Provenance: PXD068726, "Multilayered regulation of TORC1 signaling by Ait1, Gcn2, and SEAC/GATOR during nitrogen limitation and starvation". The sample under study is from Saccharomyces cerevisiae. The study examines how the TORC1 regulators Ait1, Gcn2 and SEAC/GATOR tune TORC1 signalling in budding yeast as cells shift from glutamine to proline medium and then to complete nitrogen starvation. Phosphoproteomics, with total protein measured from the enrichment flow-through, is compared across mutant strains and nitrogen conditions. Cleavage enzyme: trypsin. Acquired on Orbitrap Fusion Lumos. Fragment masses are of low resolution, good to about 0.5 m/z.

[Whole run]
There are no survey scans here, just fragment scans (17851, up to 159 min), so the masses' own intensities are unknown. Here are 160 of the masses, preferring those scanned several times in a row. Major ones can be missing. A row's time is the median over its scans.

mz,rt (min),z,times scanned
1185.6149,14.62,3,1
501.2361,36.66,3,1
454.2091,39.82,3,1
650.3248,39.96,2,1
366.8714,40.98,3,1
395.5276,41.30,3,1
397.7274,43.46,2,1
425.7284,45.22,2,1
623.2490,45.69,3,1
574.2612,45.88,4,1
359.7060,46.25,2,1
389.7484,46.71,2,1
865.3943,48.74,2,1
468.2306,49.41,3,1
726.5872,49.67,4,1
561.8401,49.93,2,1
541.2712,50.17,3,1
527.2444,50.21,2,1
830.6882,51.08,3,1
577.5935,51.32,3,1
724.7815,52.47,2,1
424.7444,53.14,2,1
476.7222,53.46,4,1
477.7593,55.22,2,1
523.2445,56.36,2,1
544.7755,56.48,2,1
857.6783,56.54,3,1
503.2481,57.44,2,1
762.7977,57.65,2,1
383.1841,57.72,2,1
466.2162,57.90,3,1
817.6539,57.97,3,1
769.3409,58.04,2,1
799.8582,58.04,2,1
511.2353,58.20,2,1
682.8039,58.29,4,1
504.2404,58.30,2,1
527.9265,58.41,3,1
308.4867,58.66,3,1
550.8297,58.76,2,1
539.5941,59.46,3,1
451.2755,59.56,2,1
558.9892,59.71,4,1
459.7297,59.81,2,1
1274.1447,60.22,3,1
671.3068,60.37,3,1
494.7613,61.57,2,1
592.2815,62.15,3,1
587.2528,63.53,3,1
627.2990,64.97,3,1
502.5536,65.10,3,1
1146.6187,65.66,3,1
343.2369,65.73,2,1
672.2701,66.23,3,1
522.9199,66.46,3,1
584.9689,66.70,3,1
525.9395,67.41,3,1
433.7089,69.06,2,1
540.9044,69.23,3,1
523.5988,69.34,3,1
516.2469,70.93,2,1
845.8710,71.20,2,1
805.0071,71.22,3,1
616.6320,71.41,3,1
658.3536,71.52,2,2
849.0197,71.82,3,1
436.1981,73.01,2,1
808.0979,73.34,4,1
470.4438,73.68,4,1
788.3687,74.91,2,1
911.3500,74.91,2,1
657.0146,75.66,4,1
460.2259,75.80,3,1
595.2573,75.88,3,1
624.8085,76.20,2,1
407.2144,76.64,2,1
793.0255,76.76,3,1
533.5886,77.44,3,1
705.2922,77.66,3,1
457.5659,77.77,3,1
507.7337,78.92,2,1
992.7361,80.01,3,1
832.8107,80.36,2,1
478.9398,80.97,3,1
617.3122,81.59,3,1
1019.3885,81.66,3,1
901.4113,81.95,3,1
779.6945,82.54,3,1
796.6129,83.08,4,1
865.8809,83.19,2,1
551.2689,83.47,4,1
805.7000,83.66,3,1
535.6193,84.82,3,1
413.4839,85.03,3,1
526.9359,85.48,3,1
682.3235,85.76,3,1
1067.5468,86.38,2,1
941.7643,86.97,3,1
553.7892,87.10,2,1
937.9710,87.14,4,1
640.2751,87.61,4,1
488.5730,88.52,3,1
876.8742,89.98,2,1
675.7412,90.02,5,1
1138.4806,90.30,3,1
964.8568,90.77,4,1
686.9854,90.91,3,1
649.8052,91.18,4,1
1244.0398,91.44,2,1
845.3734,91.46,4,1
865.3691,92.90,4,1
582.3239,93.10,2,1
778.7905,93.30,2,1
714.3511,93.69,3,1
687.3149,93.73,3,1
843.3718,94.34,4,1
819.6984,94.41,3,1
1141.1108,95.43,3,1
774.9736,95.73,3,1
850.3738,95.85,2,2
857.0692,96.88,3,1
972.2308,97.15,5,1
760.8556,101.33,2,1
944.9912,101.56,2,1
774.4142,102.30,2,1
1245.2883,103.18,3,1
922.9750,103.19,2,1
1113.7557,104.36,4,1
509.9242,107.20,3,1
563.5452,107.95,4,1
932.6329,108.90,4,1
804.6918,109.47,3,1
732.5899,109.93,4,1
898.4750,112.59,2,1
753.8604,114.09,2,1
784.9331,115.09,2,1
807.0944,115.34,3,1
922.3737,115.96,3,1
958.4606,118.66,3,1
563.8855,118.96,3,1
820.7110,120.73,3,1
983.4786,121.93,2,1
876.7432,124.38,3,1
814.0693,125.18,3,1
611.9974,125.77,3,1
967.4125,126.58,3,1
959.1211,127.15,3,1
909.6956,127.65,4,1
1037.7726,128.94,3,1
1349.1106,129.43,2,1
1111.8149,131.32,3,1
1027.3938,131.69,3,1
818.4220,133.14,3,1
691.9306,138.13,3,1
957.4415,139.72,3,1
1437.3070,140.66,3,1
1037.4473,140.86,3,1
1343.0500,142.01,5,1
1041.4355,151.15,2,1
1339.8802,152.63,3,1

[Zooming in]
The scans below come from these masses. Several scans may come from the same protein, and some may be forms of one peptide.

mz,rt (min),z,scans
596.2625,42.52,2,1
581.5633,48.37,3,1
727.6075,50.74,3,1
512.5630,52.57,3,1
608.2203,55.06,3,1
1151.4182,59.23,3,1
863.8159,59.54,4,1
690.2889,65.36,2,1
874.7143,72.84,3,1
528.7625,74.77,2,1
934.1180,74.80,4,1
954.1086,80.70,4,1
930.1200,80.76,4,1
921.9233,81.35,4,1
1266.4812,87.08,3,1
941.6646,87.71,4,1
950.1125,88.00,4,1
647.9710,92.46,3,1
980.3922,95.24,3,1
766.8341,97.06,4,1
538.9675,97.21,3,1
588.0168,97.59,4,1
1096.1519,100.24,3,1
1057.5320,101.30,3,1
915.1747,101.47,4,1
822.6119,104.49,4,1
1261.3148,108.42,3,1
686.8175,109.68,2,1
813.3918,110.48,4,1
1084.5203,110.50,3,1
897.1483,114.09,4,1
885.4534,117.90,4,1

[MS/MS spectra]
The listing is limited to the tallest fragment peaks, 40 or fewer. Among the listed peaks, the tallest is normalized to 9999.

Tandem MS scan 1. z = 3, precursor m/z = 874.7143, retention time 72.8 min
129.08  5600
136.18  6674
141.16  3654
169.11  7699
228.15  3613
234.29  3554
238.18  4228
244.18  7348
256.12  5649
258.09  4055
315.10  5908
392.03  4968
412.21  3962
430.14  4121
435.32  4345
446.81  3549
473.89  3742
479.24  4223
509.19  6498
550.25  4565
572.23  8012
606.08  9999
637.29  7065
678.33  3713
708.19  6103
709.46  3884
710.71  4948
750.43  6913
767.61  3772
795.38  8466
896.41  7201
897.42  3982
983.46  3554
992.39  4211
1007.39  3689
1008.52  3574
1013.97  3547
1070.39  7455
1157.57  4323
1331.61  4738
Proposed peptide: NEAQESS[Phospho]PSLPASSSSSTSASASASSK 70% / NEAQES[Phospho]SPSLPASSSSSTSASASASSK 15% / NEAQESSPS[Phospho]LPASSSSSTSASASASSK 10%
Localization is not certain.
Peak assignments under the best match: y2 at 234.29; y5 at 479.24; y6 at 550.25; y7 at 637.29; y8 at 708.19; y9 at 795.38; y10 at 896.41; y11 at 983.46; y12 at 1070.39; y13 at 1157.57; y15 at 1331.61; y17++ at 750.43; b2 at 244.18; b3 at 315.10; b5 at 572.23; y1-H2O at 129.08; y10 isotope at 897.42

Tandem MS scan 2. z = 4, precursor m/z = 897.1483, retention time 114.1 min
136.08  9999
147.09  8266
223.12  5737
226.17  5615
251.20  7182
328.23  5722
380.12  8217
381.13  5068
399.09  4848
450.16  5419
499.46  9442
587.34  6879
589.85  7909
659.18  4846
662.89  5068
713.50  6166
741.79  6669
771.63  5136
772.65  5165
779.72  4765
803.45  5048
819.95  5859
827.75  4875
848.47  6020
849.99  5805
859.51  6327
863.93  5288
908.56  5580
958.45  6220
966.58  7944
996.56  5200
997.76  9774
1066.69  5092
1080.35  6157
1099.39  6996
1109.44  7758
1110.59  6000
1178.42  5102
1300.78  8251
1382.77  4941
Proposed peptide: KDHS[Phospho]ENEEEFDTIYGDITSANIHSNAPDDIK selected as M+1 65% / KDHSENEEEFDTIY[Phospho]GDITSANIHSNAPDDIK selected as M+1 10% / KDHSENEEEFDT[Phospho]IYGDITSANIHSNAPDDIK selected as M+1 10%
Localization is not certain.
Peak assignments under the best match: y1 at 147.09; y5 at 587.34; y8 at 859.51; y9 at 996.56; y10 at 1109.44; y22+++ at 803.45; b9 at 1178.42; b9++ at 589.85; b13++ at 827.75; b22+++ at 863.93; b4-H3PO4 at 450.16; b9-H3PO4 at 1080.35; immonium Y at 136.08; y10 isotope at 1110.59

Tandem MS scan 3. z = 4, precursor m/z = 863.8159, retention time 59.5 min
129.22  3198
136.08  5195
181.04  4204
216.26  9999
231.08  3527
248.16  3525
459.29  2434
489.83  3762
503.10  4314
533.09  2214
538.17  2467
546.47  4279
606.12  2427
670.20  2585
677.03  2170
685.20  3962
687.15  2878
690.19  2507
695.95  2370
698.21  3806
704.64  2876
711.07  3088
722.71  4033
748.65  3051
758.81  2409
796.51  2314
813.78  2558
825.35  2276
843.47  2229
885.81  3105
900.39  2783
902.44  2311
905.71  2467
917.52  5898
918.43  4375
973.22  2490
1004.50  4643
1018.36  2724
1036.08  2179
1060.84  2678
Proposed peptide: SQADDEEGDGDRES[Phospho]DS[Phospho]DDDSYSPSNKNETK 30% / S[Phospho]QADDEEGDGDRES[Phospho]DSDDDSYSPSNKNETK 5% / SQADDEEGDGDRES[Phospho]DSDDDS[Phospho]YSPSNKNETK 5% / S[Phospho]QADDEEGDGDRESDS[Phospho]DDDSYSPSNKNETK 5%
Localization is not certain.
Peak assignments under the best match: y2 at 248.16; y8 at 917.52; y8++ at 459.29; y9 at 1004.50; b2 at 216.26; y1-H2O at 129.22; y8-NH3 at 900.39; immonium Y at 136.08; y8 isotope at 918.43

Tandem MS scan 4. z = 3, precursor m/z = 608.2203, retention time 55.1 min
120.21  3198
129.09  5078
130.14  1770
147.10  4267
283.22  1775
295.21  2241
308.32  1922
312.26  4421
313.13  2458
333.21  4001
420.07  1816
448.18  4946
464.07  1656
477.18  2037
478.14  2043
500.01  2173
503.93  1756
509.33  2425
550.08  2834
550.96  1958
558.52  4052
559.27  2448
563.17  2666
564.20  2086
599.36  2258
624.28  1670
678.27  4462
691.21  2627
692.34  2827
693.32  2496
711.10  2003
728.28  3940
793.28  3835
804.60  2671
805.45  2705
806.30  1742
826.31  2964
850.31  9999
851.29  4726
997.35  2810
Proposed peptide: NGKDS[Phospho]DEFGDDDDGEK 99%
Peak assignments: y1 at 147.10; y3 at 333.21; y4 at 448.18; y5 at 563.17; y6 at 678.27; y7 at 793.28; y8 at 850.31; y9 at 997.35; y1-H2O at 129.09; b7-H3PO4 at 728.28; b8-H2O++ at 478.14; b7 or y14++ at 826.31; immonium F at 120.21; y8 isotope at 851.29

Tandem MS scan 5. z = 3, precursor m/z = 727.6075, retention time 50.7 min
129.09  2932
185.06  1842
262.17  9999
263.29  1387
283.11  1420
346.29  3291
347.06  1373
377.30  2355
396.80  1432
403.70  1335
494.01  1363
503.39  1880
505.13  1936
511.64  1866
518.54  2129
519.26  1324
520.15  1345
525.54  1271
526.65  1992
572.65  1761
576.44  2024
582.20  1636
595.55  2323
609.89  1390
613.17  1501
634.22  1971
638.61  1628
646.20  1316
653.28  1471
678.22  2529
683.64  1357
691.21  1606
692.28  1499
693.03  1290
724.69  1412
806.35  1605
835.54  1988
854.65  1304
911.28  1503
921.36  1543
Against scan 4, this peptide measures about 358.16 Da heavier. Shifted by that mass: scan 4's y1 to 505.13 (y4 here), y3 to 691.21 (y6 here), y4 to 806.35 (y7 here), y5 to 921.36 (y8 here).
Proposed peptide: NGKDS[Phospho]DEFGDDDDGEKDSR 99%
Peak assignments: y2 at 262.17; y3 at 377.30; y4 at 505.13; y5 at 634.22; y6 at 691.21; y7 at 806.35; y8 at 921.36; y9++ at 518.54; y10++ at 576.44; y12++ at 678.22; b5 at 582.20; b3-NH3 at 283.11; b17-H3PO4++ at 911.28; y9+++ or y6++ at 346.29; y11+++ or y7++ at 403.70

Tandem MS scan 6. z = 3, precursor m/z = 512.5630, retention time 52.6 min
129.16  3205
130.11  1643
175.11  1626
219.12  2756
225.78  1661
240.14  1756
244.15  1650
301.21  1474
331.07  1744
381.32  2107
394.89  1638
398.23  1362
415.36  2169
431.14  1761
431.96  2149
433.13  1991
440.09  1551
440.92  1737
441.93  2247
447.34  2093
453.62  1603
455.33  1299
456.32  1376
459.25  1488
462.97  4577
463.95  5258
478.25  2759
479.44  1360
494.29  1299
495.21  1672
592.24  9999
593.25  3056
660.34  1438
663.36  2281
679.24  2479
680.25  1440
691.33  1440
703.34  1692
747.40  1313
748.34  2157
Proposed peptide: RSSFNVSSNNTS[Phospho]R 65% / RSSFNVSSNNT[Phospho]SR 20% / RSSFNVSS[Phospho]NNTSR 10%
Localization is not certain.
Peak assignments under the best match: y1 at 175.11; b3 at 331.07; b4 at 478.25; b5 at 592.24; b6 at 691.33; y4-H3PO4 at 459.25; y6-H3PO4 at 660.34; y8-H2O++ at 463.95; a1 at 129.16; b2 or y2-H3PO4 at 244.15; b5 isotope at 593.25

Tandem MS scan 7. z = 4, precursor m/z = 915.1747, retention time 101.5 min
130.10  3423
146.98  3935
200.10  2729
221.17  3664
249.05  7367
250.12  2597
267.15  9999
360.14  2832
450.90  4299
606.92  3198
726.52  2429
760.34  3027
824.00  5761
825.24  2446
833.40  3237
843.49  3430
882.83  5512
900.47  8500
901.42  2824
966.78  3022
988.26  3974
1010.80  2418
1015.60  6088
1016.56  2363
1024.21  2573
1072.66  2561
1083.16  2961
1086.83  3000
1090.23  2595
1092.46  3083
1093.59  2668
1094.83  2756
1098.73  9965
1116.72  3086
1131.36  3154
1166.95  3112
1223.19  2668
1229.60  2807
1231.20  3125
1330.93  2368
Proposed peptide: EHPFDC[Carbamidomethyl]NGPTQIYRSES[Phospho]TEVDVDGNAIREIK selected as M+1 20% / EHPFDC[Carbamidomethyl]NGPTQIYRSEST[Phospho]EVDVDGNAIREIK selected as M+1 20% / EHPFDC[Carbamidomethyl]NGPTQIY[Phospho]RSESTEVDVDGNAIREIK selected as M+1 15% / EHPFDC[Carbamidomethyl]NGPTQIYRS[Phospho]ESTEVDVDGNAIREIK selected as M+1 15%
Localization is not certain.
Peak assignments under the best match: y1 at 146.98; y7 at 843.49; y8 at 900.47; y9 at 1015.60; y11 at 1229.60; y19++ at 1131.36; y28+++ at 1098.73; b2 at 267.15; b16++ at 966.78; b28+++ at 1090.23; b2-H2O at 249.05; b21-H3PO4++ at 1223.19; b7++ or y8++ at 450.90; y8 isotope at 901.42; y9 isotope at 1016.56

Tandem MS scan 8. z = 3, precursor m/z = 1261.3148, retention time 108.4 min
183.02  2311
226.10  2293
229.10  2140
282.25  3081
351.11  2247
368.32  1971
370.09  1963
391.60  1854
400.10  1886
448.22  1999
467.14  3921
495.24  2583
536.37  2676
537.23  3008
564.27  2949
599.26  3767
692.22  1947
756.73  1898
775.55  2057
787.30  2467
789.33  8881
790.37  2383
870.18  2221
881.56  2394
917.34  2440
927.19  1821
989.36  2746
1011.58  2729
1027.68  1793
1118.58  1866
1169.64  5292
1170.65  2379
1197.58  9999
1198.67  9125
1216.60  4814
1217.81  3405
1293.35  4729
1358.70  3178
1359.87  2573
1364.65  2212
Proposed peptide: SRLNQPSQSAQPPGVNVPNPQGGIAAVQSDLEQNQR 60%
Peak assignments: y6 at 787.30; y8 at 989.36; y8++ at 495.24; y10 at 1216.60; y12 at 1358.70; y19++ at 1011.58; y25++ at 1293.35; b5 at 599.26; b11 at 1197.58; y3-NH3 at 400.10; b2-H2O at 226.10; b11 isotope at 1198.67; y12 isotope at 1359.87

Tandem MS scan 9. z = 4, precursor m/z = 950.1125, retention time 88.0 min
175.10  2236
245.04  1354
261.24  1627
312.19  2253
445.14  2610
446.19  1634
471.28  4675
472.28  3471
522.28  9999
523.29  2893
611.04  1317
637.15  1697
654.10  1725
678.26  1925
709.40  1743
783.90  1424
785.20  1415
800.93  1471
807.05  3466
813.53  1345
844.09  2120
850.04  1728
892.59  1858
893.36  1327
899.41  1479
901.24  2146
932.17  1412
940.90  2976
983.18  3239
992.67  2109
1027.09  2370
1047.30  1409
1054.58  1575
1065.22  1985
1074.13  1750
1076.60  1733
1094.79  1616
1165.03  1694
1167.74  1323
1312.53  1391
Proposed peptide: SGS[Phospho]TTDDDKGS[Phospho]DKEDVMGDGSNDDDEDNVDPLHR 10% / S[Phospho]GS[Phospho]TTDDDKGSDKEDVMGDGSNDDDEDNVDPLHR 10% / SGS[Phospho]TT[Phospho]DDDKGSDKEDVMGDGSNDDDEDNVDPLHR 10% / S[Phospho]GSTTDDDKGS[Phospho]DKEDVMGDGSNDDDEDNVDPLHR 10%
Localization is not certain.
Peak assignments under the best match: y1 at 175.10; y2 at 312.19; y4 at 522.28; y5 at 637.15; b16++ at 899.41; b27+++ at 983.18; b29+++ at 1054.58; y9-H2O at 1076.60; b9-H3PO4++ at 445.14; b15-H3PO4++ at 800.93; b21-H3PO4++ at 1074.13; b6-H2O or b17-H3PO4+++ at 611.04; y4 isotope at 523.29

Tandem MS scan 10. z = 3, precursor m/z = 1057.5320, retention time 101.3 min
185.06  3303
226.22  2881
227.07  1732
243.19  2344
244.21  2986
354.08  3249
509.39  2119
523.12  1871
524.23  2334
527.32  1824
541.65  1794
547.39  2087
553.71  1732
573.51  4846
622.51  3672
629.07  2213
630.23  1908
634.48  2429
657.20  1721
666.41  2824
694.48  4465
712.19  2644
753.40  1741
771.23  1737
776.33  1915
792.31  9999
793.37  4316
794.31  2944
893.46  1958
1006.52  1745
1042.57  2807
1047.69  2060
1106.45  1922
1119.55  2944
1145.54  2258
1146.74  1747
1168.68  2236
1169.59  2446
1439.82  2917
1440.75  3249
Proposed peptide: RS[Phospho]SFAYPQQVAITTTPSSPNSSHVLLSSK 45% / RSS[Phospho]FAYPQQVAITTTPSSPNSSHVLLSSK 45%
Localization is not certain.
Peak assignments under the best match: y5 at 547.39; y11 at 1168.68; y14 at 1439.82; y15++ at 771.23; b6 at 792.31; b8++ at 509.39; b9 at 1145.54; b9++ at 573.51; b2-H3PO4 at 226.22; b6-H3PO4 at 694.48; b9-H3PO4++ at 524.23; b6 isotope at 793.37; b9 isotope at 1146.74; y14 isotope at 1440.75

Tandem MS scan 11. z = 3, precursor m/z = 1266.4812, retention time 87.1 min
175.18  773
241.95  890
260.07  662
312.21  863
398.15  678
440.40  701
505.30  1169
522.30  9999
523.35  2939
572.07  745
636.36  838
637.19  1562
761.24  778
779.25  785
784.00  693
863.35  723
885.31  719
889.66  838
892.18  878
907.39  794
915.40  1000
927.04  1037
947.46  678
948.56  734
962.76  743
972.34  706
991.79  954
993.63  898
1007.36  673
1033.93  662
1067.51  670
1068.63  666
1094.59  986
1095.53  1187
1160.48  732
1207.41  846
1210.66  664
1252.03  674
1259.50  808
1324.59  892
Proposed peptide: SGSTTDDDKGS[Phospho]DKEDVMGDGS[Phospho]NDDDEDNVDPLHR 25% / S[Phospho]GSTTDDDKGSDKEDVMGDGS[Phospho]NDDDEDNVDPLHR 15% / SGS[Phospho]TTDDDKGSDKEDVMGDGS[Phospho]NDDDEDNVDPLHR 10% / SGSTT[Phospho]DDDKGSDKEDVMGDGS[Phospho]NDDDEDNVDPLHR 5%
Localization is not certain.
Peak assignments under the best match: y1 at 175.18; y2 at 312.21; y4 at 522.30; y5 at 637.19; y9 at 1094.59; y11 at 1324.59; y26+++ at 1007.36; b8 at 779.25; b9 at 907.39; y4-NH3 at 505.30; y8-NH3 at 948.56; y18-H3PO4++ at 991.79; b8-H2O at 761.24; b18+++ or a7 at 636.36; y23+++ or y15++ at 889.66; y4 isotope at 523.35

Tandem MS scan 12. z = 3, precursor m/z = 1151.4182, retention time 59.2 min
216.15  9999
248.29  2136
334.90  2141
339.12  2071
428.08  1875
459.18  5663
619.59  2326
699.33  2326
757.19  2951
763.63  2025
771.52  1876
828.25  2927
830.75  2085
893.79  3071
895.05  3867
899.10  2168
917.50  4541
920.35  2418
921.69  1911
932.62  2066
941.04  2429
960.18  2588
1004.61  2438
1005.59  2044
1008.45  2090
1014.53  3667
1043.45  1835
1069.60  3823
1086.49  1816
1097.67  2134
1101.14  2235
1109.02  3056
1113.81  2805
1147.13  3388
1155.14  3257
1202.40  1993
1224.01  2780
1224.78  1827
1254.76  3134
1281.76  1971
Proposed peptide: SQADDEEGDGDRES[Phospho]DS[Phospho]DDDSYSPSNKNETK 20% / S[Phospho]QADDEEGDGDRESDS[Phospho]DDDSYSPSNKNETK 10% / S[Phospho]QADDEEGDGDRES[Phospho]DSDDDSYSPSNKNETK 10% / SQADDEEGDGDRES[Phospho]DSDDDSYS[Phospho]PSNKNETK 10%
Localization is not certain.
Peak assignments under the best match: y2 at 248.29; y5 at 619.59; y8 at 917.50; y9 at 1004.61; y11 at 1254.76; y23+++ at 893.79; b2 at 216.15; y16-H2O++ at 932.62

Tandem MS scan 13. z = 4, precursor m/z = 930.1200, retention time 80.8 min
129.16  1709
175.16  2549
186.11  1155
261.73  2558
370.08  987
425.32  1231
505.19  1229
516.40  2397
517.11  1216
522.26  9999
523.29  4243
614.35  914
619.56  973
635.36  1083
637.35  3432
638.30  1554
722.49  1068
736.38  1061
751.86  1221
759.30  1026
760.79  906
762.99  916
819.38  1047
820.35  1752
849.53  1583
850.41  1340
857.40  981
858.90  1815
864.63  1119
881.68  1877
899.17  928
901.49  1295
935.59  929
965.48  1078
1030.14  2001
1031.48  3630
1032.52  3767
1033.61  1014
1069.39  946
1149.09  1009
Proposed peptide: SGSTTDDDKGS[Phospho]DKEDVMGDGSNDDDEDNVDPLHR 50% / S[Phospho]GSTTDDDKGSDKEDVMGDGSNDDDEDNVDPLHR 10% / SGS[Phospho]TTDDDKGSDKEDVMGDGSNDDDEDNVDPLHR 10% / SGSTT[Phospho]DDDKGSDKEDVMGDGSNDDDEDNVDPLHR 5%
Localization is not certain.
Peak assignments under the best match: y1 at 175.16; y3 at 425.32; y4 at 522.26; y4++ at 261.73; y5 at 637.35; y6 at 736.38; y7 at 850.41; y8 at 965.48; y15++ at 849.53; y17++ at 935.59; b21+++ at 722.49; b15-H3PO4++ at 760.79; y4 isotope at 523.29; y5 isotope at 638.30

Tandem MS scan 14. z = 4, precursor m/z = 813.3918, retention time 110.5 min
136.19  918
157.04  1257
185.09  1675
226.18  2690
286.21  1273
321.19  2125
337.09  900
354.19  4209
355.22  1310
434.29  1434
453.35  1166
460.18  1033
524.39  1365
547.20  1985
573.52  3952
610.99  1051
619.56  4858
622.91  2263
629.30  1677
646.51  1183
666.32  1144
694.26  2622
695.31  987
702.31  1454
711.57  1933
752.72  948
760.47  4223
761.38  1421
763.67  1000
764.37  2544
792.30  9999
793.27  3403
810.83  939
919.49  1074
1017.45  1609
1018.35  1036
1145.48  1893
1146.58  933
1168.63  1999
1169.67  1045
Proposed peptide: RS[Phospho]SFAYPQQVAITTTPSS[Phospho]PNSSHVLLSSK 50% / RSS[Phospho]FAYPQQVAITTTPSS[Phospho]PNSSHVLLSSK 30%
Localization is not certain.
Peak assignments under the best match: y3 at 321.19; y4 at 434.29; y6 at 646.51; y11 at 1168.63; y14++ at 760.47; y15++ at 810.83; b5 at 629.30; b6 at 792.30; b8 at 1017.45; b9 at 1145.48; b9++ at 573.52; b10++ at 622.91; y12-H3PO4++ at 619.56; y14-H3PO4++ at 711.57; b2-H3PO4 at 226.18; b3-H3PO4++ at 157.04; b6-H3PO4 at 694.26; b9-H3PO4++ at 524.39; b12-H3PO4++ at 666.32; a6 at 764.37; b8-H3PO4++ or b4-H3PO4 at 460.18; b8-H3PO4 or y18-H3PO4++ at 919.49; immonium Y at 136.19; b6-H3PO4 isotope at 695.31; b6 isotope at 793.27; b8 isotope at 1018.35; y11 isotope at 1169.67

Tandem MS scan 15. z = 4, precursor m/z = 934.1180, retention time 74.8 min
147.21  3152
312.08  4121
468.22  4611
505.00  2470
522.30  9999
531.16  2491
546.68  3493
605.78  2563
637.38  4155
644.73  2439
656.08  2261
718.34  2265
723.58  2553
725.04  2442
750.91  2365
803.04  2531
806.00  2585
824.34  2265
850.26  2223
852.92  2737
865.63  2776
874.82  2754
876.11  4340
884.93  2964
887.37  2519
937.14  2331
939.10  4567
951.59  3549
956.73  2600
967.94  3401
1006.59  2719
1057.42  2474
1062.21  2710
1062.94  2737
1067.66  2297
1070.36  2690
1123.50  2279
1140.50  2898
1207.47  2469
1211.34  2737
Proposed peptide: S[Phospho]GSTTDDDKGSDKEDVM[Oxidation]GDGSNDDDEDNVDPLHR 15% / SGS[Phospho]TTDDDKGSDKEDVM[Oxidation]GDGSNDDDEDNVDPLHR 10% / SGSTT[Phospho]DDDKGSDKEDVM[Oxidation]GDGSNDDDEDNVDPLHR 10% / SGSTTDDDKGSDKEDVM[Oxidation]GDGS[Phospho]NDDDEDNVDPLHR 10%
Localization is not certain.
Peak assignments under the best match: y4 at 522.30; y5 at 637.38; y7 at 850.26; y6-H2O at 718.34; b6-H3PO4 at 531.16; b3 or y2 at 312.08

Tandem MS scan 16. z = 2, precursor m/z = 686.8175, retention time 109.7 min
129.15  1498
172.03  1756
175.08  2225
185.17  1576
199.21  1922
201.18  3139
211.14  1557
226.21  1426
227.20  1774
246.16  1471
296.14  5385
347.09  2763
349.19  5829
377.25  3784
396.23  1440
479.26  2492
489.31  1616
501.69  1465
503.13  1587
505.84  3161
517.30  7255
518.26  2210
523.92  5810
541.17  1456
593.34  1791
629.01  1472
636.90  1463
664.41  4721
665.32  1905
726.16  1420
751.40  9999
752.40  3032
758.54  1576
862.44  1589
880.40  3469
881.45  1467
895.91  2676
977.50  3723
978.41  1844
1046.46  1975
Proposed peptide: EVS[Phospho]PESFGLTAR 99%
Peak assignments: y1 at 175.08; y2 at 246.16; y3 at 347.09; y5 at 517.30; y6 at 664.41; y7 at 751.40; y8 at 880.40; y9 at 977.50; y9++ at 489.31; b3 at 396.23; y8-H2O at 862.44; y10-H3PO4 at 1046.46; y10-H3PO4++ at 523.92; b2-H2O at 211.14; a2 at 201.18; y5 isotope at 518.26; y6 isotope at 665.32; y7 isotope at 752.40; y8 isotope at 881.45; y9 isotope at 978.41

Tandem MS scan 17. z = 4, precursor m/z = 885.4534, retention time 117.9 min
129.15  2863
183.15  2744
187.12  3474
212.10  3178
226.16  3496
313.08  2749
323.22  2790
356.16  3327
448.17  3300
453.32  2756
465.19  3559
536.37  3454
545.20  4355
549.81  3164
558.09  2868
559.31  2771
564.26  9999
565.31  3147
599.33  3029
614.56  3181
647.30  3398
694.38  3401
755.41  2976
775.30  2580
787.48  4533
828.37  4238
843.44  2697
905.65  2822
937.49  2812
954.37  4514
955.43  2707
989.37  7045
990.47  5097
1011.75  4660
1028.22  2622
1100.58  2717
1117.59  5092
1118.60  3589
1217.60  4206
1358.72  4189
Proposed peptide: LNQPSQSAQPPGVNVPNPQGGIAAVQSDLEQNQR 90%
Peak assignments: y4 at 545.20; y6 at 787.48; y8 at 989.37; y9 at 1117.59; y12 at 1358.72; y19++ at 1011.75; b3 at 356.16; b4 at 453.32; b7 at 755.41; b9 at 954.37; y9-NH3 at 1100.58; b9-NH3 at 937.49; b9 isotope at 955.43; y8 isotope at 990.47; y9 isotope at 1118.60

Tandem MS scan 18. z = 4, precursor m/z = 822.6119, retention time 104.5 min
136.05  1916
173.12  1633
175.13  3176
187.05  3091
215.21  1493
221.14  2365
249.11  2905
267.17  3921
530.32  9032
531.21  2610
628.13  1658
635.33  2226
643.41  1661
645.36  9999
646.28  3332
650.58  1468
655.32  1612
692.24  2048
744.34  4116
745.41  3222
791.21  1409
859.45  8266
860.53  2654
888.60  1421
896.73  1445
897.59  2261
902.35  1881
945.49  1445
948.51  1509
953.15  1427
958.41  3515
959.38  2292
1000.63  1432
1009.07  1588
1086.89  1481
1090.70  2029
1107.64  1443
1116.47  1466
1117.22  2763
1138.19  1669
Proposed peptide: EHPFDC[Carbamidomethyl]N[Deamidated]GPTQIYRSES[Phospho]TEVDVDGNAIR 85%
Peak assignments: y1 at 175.13; y5 at 530.32; y6 at 645.36; y7 at 744.34; y8 at 859.45; y19++ at 1117.22; b2 at 267.17; b15++ at 902.35; b2-H2O at 249.11; b8 or y9 at 958.41; b19-H3PO4++ or y20-H3PO4++ at 1116.47; immonium Y at 136.05; y5 isotope at 531.21; y6 isotope at 646.28; y8 isotope at 860.53

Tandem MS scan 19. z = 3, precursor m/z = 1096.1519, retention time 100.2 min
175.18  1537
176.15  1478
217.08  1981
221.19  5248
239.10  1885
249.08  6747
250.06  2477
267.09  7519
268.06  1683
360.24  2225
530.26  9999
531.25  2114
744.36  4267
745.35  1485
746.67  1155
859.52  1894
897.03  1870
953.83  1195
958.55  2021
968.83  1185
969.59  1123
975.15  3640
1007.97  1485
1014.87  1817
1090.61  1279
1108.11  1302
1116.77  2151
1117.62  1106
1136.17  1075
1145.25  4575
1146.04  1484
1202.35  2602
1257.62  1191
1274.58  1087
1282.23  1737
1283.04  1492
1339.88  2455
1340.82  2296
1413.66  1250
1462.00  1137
Proposed peptide: EHPFDC[Carbamidomethyl]NGPTQIYRSES[Phospho]TEVDVDGNAIR 45% / EHPFDC[Carbamidomethyl]NGPTQIYRSEST[Phospho]EVDVDGNAIR 35% / EHPFDC[Carbamidomethyl]NGPTQIYRS[Phospho]ESTEVDVDGNAIR 20%
Localization is not certain.
Peak assignments under the best match: y1 at 175.18; y5 at 530.26; y7 at 744.36; y8 at 859.52; y9 at 958.55; b2 at 267.09; y12-H3PO4 at 1257.62; y16-H3PO4++ at 897.03; y17-H3PO4++ at 953.83; y19-H2O++ at 1108.11; y21-H3PO4++ at 1145.25; y22-H3PO4++ at 1202.35; y23-H3PO4++ at 1282.23; y24-H3PO4++ at 1339.88; b2-H2O at 249.08; a2 at 239.10; y25+++ or y26-H3PO4+++ at 975.15; y20-H3PO4++ or y19++ at 1116.77; y25++ or y26-H3PO4++ at 1462.00; y5 isotope at 531.25; y7 isotope at 745.35

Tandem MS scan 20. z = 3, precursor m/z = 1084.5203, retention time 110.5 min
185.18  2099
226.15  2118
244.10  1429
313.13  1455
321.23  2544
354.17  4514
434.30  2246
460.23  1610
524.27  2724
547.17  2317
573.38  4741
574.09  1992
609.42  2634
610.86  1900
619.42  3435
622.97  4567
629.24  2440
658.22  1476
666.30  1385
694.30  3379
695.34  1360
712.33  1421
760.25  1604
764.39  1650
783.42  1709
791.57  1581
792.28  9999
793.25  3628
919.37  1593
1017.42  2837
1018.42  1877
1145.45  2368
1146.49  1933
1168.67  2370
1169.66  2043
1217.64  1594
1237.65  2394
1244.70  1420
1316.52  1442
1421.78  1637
Proposed peptide: RSS[Phospho]FAYPQQVAITTTPSS[Phospho]PNSSHVLLSSK selected as M+1 40% / RS[Phospho]SFAYPQQVAITTTPSS[Phospho]PNSSHVLLSSK selected as M+1 40%
Localization is not certain.
Peak assignments under the best match: y3 at 321.23; y4 at 434.30; y7 at 783.42; y11 at 1168.67; y14++ at 760.25; b2 at 244.10; b5 at 629.24; b6 at 792.28; b8 at 1017.42; b9 at 1145.45; b9++ at 573.38; b10++ at 622.97; b11++ at 658.22; y12-H3PO4 at 1237.65; y12-H3PO4++ at 619.42; y14-H3PO4 at 1421.78; b2-H2O at 226.15; b3-H3PO4 at 313.13; b6-H3PO4 at 694.30; b9-H3PO4++ at 524.27; b10-H3PO4++ at 574.09; b11-H3PO4 at 1217.64; b11-H3PO4++ at 609.42; b12-H3PO4++ at 666.30; b4-H3PO4 or b8-H3PO4++ at 460.23; b8-H3PO4 or y18-H3PO4++ at 919.37; b6-H3PO4 isotope at 695.34; b6 isotope at 793.25; b8 isotope at 1018.42; b9 isotope at 1146.49; y11 isotope at 1169.66

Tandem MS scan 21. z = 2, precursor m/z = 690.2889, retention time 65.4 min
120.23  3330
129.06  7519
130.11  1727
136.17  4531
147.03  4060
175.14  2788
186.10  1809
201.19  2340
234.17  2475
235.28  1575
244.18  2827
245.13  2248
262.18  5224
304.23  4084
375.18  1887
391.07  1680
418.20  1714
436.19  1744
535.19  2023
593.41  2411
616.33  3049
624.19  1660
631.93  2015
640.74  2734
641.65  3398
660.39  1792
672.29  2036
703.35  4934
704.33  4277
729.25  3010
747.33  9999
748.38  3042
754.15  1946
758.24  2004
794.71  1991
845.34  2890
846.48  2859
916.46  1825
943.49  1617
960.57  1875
Proposed peptide: SSFNVSS[Phospho]NNTSR 45% / SSFNVSSNNT[Phospho]SR 40% / SSFNVSSNNTS[Phospho]R 5%
Localization is not certain.
Peak assignments under the best match: y2 at 262.18; y6 at 758.24; y7 at 845.34; b4 at 436.19; b5 at 535.19; y2-H2O at 244.18; y6-H3PO4 at 660.39; y7-H3PO4 at 747.33; y9-H3PO4 at 960.57; b3-H2O at 304.23; b4-H2O at 418.20; a2 at 147.03; y1 or b2 at 175.14; precursor-H3PO4++ at 641.65; immonium F at 120.23; y7-H3PO4 isotope at 748.38

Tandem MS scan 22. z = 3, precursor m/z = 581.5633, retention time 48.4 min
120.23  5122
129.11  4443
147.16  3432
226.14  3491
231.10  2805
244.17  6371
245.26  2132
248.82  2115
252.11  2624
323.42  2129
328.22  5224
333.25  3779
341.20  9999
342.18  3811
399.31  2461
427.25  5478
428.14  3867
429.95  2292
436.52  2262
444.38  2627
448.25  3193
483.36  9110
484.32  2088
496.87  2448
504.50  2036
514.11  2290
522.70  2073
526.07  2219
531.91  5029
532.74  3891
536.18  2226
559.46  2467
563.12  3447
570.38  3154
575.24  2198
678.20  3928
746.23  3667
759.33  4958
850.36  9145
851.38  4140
Against scan 4, this peptide measures about 79.97 Da lighter. Recurring here: that scan's y1, y3, y4, y6 and y8.
Proposed peptide: NGKDSDEFGDDDDGEK 99%
Peak assignments: y1 at 147.16; y3 at 333.25; y4 at 448.25; y6 at 678.20; y8 at 850.36; b5++ at 252.11; b7 at 746.23; y1-H2O at 129.11; immonium F at 120.23; y8 isotope at 851.38

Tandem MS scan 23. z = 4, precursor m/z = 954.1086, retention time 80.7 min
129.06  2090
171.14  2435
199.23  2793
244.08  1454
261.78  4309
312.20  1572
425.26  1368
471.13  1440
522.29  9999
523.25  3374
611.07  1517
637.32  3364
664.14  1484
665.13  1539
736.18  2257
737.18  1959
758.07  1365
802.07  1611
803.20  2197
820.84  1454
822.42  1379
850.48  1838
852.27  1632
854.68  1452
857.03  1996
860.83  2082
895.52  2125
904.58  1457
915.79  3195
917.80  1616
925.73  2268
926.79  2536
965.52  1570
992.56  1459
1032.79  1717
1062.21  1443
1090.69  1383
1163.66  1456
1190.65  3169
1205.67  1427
Proposed peptide: SGSTTDDDKGS[Phospho]DKEDVM[Oxidation]GDGS[Phospho]NDDDEDNVDPLHR 10% / S[Phospho]GS[Phospho]TTDDDKGSDKEDVM[Oxidation]GDGSNDDDEDNVDPLHR 5% / SGS[Phospho]TTDDDKGS[Phospho]DKEDVM[Oxidation]GDGSNDDDEDNVDPLHR 5% / SGS[Phospho]TTDDDKGSDKEDVM[Oxidation]GDGS[Phospho]NDDDEDNVDPLHR 5%
Localization is not certain.
Peak assignments under the best match: y2 at 312.20; y3 at 425.26; y4 at 522.29; y4++ at 261.78; y5 at 637.32; y7 at 850.48; y8 at 965.52; y14++ at 860.83; y22+++ at 857.03; b7 at 664.14; y4 isotope at 523.25

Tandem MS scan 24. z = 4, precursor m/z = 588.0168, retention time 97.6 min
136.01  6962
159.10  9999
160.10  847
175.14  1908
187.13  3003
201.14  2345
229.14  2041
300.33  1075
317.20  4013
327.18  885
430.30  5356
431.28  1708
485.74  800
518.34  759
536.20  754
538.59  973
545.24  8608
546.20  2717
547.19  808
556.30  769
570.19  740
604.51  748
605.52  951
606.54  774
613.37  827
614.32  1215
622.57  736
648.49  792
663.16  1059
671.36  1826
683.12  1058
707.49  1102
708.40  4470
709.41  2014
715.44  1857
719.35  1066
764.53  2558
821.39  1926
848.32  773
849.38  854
Proposed peptide: SVESDLHEHS[Phospho]PDNLYDLAAR selected as M+1 75% / SVES[Phospho]DLHEHSPDNLYDLAAR selected as M+1 10%
Localization is not certain.
Peak assignments under the best match: y1 at 175.14; y3 at 317.20; y4 at 430.30; y5 at 545.24; y6 at 708.40; b2 at 187.13; b5 at 518.34; b12++ at 707.49; b13++ at 764.53; y2-NH3 at 229.14; b6-H2O at 613.37; b13-H3PO4++ at 715.44; a2 at 159.10; immonium Y at 136.01; y4 isotope at 431.28; y5 isotope at 546.20; y6 isotope at 709.41

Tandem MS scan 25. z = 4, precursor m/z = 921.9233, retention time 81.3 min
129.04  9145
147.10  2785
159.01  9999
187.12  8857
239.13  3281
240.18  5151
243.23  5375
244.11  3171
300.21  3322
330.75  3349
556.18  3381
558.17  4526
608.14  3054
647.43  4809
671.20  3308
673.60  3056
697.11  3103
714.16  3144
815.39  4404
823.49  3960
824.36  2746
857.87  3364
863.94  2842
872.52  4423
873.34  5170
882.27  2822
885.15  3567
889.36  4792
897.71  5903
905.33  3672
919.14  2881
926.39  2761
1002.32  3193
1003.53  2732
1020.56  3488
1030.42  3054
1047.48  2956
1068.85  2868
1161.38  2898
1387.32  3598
Proposed peptide: SVLEEQKPSMELINDKSS[Phospho]PENNNDEETNREK selected as M+1 45% / SVLEEQKPS[Phospho]MELINDKSSPENNNDEETNREK selected as M+1 30% / SVLEEQKPSMELINDKS[Phospho]SPENNNDEETNREK selected as M+1 15%
Localization is not certain.
Peak assignments under the best match: y1 at 147.10; y5 at 647.43; y7 at 905.33; y8 at 1020.56; y23++ at 1387.32; b2 at 187.12; b3 at 300.21; b5 at 558.17; b15++ at 857.87; b20++ at 1161.38; y1-H2O at 129.04; y23-H2O+++ at 919.14; a2 at 159.01

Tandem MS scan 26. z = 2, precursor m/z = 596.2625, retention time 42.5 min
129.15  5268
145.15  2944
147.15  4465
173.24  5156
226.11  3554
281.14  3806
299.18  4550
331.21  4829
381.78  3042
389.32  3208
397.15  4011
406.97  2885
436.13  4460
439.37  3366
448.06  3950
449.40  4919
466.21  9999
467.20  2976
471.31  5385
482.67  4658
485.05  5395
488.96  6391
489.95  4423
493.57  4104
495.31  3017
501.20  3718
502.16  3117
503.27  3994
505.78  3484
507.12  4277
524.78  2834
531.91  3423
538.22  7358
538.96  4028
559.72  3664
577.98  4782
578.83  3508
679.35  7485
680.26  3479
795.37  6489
Proposed peptide: KS[Phospho]TPVST[Phospho]PSK 45% / KST[Phospho]PVST[Phospho]PSK 40% / KS[Phospho]TPVS[Phospho]TPSK 5%
Localization is not certain.
Peak assignments under the best match: y1 at 147.15; y3 at 331.21; y7 at 795.37; b3 at 397.15; y1-H2O at 129.15; y5-H3PO4 at 501.20; b3-H3PO4 at 299.18; b5-H3PO4 at 495.31

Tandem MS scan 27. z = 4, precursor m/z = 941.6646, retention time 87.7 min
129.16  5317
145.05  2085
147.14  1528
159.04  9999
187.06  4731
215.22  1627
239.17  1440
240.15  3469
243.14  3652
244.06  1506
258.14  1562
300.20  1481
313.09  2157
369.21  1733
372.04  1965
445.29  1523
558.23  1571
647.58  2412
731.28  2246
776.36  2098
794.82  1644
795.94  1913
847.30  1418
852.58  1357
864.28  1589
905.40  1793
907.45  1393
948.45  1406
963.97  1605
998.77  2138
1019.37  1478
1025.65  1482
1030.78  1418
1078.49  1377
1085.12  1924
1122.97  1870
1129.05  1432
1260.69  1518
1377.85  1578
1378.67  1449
Proposed peptide: SVLEEQKPSMELINDKS[Phospho]S[Phospho]PENNNDEETNREK 45% / SVLEEQKPS[Phospho]MELINDKSS[Phospho]PENNNDEETNREK 35% / SVLEEQKPS[Phospho]MELINDKS[Phospho]SPENNNDEETNREK 10%
Localization is not certain.
Peak assignments under the best match: y1 at 147.14; y6 at 776.36; y7 at 905.40; y13++ at 794.82; b2 at 187.06; b3 at 300.20; b4++ at 215.22; b5 at 558.23; y1-H2O at 129.16; y2-H2O at 258.14; a2 at 159.04

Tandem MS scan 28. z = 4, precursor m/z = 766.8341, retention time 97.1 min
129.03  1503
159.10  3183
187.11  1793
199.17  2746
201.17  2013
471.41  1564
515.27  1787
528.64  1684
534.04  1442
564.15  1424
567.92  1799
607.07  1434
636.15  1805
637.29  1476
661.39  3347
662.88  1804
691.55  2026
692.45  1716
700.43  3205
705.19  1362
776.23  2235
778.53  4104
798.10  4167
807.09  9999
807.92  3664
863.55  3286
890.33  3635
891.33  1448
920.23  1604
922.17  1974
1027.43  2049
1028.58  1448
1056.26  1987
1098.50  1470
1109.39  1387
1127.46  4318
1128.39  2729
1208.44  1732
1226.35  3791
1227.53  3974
Proposed peptide: ERDS[Phospho]DEDEAVILGGVTAEAHNDNGNNSR 99%
Peak assignments: y6 at 661.39; y7 at 776.23; y8 at 890.33; y9 at 1027.43; y10 at 1098.50; y11 at 1227.53; y13++ at 700.43; y15++ at 778.53; y16++ at 807.09; y17++ at 863.55; y18++ at 920.23; b3++ at 201.17; b4 at 567.92; b8 at 1056.26; b8++ at 528.64; b9++ at 564.15; b10 at 1226.35; b9-H2O at 1109.39; b9-H3PO4++ at 515.27; b10-H2O at 1208.44; b9 or y22++ at 1127.46; y8 isotope at 891.33; y9 isotope at 1028.58

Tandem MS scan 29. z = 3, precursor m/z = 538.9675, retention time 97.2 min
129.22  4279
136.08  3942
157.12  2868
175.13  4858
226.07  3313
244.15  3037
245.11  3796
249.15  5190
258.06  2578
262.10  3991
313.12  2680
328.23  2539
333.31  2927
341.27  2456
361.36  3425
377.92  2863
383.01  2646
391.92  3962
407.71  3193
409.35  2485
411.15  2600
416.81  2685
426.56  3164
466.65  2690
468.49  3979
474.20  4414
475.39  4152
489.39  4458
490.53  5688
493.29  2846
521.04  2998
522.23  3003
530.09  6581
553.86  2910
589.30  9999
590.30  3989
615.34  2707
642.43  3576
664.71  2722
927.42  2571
Proposed peptide: unassigned

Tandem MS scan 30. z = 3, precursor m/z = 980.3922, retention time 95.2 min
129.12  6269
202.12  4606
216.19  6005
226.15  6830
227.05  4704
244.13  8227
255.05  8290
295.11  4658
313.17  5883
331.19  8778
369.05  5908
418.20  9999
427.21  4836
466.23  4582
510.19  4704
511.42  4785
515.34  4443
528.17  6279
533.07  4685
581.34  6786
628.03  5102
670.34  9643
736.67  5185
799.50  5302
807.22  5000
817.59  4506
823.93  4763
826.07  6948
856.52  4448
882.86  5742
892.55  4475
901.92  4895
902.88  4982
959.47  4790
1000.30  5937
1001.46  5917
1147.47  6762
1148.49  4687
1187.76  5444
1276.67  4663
Proposed peptide: not identified

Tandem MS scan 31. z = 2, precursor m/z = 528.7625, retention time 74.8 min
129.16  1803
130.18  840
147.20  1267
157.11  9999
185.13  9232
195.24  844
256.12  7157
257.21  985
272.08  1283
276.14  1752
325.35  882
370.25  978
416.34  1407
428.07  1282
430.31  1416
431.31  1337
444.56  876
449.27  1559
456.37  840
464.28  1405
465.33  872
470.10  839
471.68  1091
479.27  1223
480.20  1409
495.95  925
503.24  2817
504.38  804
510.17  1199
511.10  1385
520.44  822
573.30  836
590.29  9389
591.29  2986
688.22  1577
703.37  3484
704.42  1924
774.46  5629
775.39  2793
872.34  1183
Proposed peptide: ALALSSAS[Phospho]TR 80% / ALALSS[Phospho]ASTR 10% / ALALSSAST[Phospho]R 5%
Localization is not certain.
Peak assignments under the best match: y2 at 276.14; y6 at 688.22; y8 at 872.34; b2 at 185.13; b3 at 256.12; b5 at 456.37; y4-H3PO4 at 416.34; y5-H3PO4 at 503.24; y6-H3PO4 at 590.29; y7-H3PO4 at 703.37; y8-H3PO4 at 774.46; a2 at 157.11; y5-H3PO4 isotope at 504.38; y6-H3PO4 isotope at 591.29; y7-H3PO4 isotope at 704.42; y8-H3PO4 isotope at 775.39

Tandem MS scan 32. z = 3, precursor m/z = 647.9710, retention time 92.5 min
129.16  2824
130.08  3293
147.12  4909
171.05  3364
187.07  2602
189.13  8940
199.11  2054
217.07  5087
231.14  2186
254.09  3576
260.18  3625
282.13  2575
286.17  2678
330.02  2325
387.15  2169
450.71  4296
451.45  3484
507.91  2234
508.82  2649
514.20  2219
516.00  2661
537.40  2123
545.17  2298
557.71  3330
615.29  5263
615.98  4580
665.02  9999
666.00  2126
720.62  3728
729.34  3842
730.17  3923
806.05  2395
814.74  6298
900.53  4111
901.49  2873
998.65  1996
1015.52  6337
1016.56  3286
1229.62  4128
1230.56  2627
Proposed peptide: SES[Phospho]TEVDVDGNAIREIK 70% / SEST[Phospho]EVDVDGNAIREIK 25%
Localization is not certain.
Peak assignments under the best match: y1 at 147.12; y2 at 260.18; y4 at 545.17; y5++ at 330.02; y8 at 900.53; y8++ at 450.71; y9 at 1015.52; y10++ at 557.71; y11 at 1229.62; y12++ at 665.02; b2 at 217.07; y1-H2O at 129.16; b2-H2O at 199.11; b3-H3PO4 at 286.17; b4-H3PO4 at 387.15; a2 at 189.13; y13++ or y6 at 729.34; y8 isotope at 901.49; y9 isotope at 1016.56; y11 isotope at 1230.56

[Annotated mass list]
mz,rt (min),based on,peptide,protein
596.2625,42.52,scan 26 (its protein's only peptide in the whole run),KS[Phospho]TPVST[Phospho]PSK (site uncertain),CIC1 (rests on one peptide)
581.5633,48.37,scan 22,NGKDSDEFGDDDDGEK,RRP12
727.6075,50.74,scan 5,NGKDS[Phospho]DEFGDDDDGEKDSR,RRP12
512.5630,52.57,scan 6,RSSFNVSSNNTS[Phospho]R (site uncertain),DOT6
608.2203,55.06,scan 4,NGKDS[Phospho]DEFGDDDDGEK,RRP12
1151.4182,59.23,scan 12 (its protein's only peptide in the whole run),SQADDEEGDGDRES[Phospho]DS[Phospho]DDDSYSPSNKNETK (only a guess),"PDS5, if the peptide is right (rests on one peptide)"
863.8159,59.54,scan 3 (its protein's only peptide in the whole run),SQADDEEGDGDRES[Phospho]DS[Phospho]DDDSYSPSNKNETK (only a guess),"PDS5, if the peptide is right (rests on one peptide)"
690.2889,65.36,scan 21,SSFNVSS[Phospho]NNTSR (site uncertain),DOT6
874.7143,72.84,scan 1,NEAQESS[Phospho]PSLPASSSSSTSASASASSK (site uncertain),DOT6
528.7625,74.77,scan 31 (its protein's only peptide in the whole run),ALALSSAS[Phospho]TR (site uncertain),SET2 (rests on one peptide)
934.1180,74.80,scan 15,S[Phospho]GSTTDDDKGSDKEDVM[Oxidation]GDGSNDDDEDNVDPLHR (only a guess),"DOT6, if the peptide is right"
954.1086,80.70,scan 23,SGSTTDDDKGS[Phospho]DKEDVM[Oxidation]GDGS[Phospho]NDDDEDNVDPLHR (only a guess),"DOT6, if the peptide is right"
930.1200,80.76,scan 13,SGSTTDDDKGS[Phospho]DKEDVMGDGSNDDDEDNVDPLHR (only a guess),"DOT6, if the peptide is right"
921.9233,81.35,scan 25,SVLEEQKPSMELINDKSS[Phospho]PENNNDEETNREK selected as M+1 (site uncertain),ESC1
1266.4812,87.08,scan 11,SGSTTDDDKGS[Phospho]DKEDVMGDGS[Phospho]NDDDEDNVDPLHR (only a guess),"DOT6, if the peptide is right"
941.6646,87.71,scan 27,SVLEEQKPSMELINDKS[Phospho]S[Phospho]PENNNDEETNREK (site uncertain),ESC1
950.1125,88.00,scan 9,SGS[Phospho]TTDDDKGS[Phospho]DKEDVMGDGSNDDDEDNVDPLHR (only a guess),"DOT6, if the peptide is right"
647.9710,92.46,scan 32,SES[Phospho]TEVDVDGNAIREIK (site uncertain),GLY1
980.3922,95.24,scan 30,not assigned,-
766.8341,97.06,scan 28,ERDS[Phospho]DEDEAVILGGVTAEAHNDNGNNSR,ESC1
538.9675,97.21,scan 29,not assigned,-
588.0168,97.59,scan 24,SVESDLHEHS[Phospho]PDNLYDLAAR selected as M+1 (site uncertain),ESC1
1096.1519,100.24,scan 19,EHPFDC[Carbamidomethyl]NGPTQIYRSES[Phospho]TEVDVDGNAIR (site uncertain),GLY1
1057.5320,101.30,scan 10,RS[Phospho]SFAYPQQVAITTTPSSPNSSHVLLSSK (site uncertain),DOT6
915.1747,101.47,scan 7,EHPFDC[Carbamidomethyl]NGPTQIYRSES[Phospho]TEVDVDGNAIREIK selected as M+1 (only a guess),"GLY1, if the peptide is right"
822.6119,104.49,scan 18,EHPFDC[Carbamidomethyl]N[Deamidated]GPTQIYRSES[Phospho]TEVDVDGNAIR,GLY1
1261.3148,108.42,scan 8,SRLNQPSQSAQPPGVNVPNPQGGIAAVQSDLEQNQR (uncertain),"CDC39, if the peptide is right"
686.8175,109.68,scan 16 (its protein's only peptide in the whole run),EVS[Phospho]PESFGLTAR,KRI1 (rests on one peptide)
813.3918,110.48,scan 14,RS[Phospho]SFAYPQQVAITTTPSS[Phospho]PNSSHVLLSSK (uncertain),"DOT6, if the peptide is right"
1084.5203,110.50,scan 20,RSS[Phospho]FAYPQQVAITTTPSS[Phospho]PNSSHVLLSSK selected as M+1 (site uncertain),DOT6
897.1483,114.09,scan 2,KDHS[Phospho]ENEEEFDTIYGDITSANIHSNAPDDIK selected as M+1 (site uncertain),ESC1
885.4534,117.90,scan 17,LNQPSQSAQPPGVNVPNPQGGIAAVQSDLEQNQR,CDC39

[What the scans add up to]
- Scans 1, 6, 10, 20 and 21: 4 peptides of Transcriptional regulatory protein DOT6 (DOT6, P40059). These scans cover residues 40-66, 280-308 and 320-332 of its 670 residues. Scans 9, 11, 13, 14, 15 and 23 may belong here too.
- Scans 2, 24, 25, 27 and 28: 4 peptides of Silent chromatin protein ESC1 (ESC1, Q03661). These scans cover residues 523-542, 1211-1238, 1287-1317 and 1574-1604 of its 1658 residues.
- Scans 4, 5 and 22: 2 peptides of Ribosomal RNA-processing protein 12 (RRP12, Q12754). These scans cover residues 1182-1200 of its 1228 residues.
- Scans 18, 19 and 32: 2 peptides of Low specificity L-threonine aldolase (GLY1, P37303). These scans cover residues 353-383 of its 387 residues. Scan 7 may belong here too.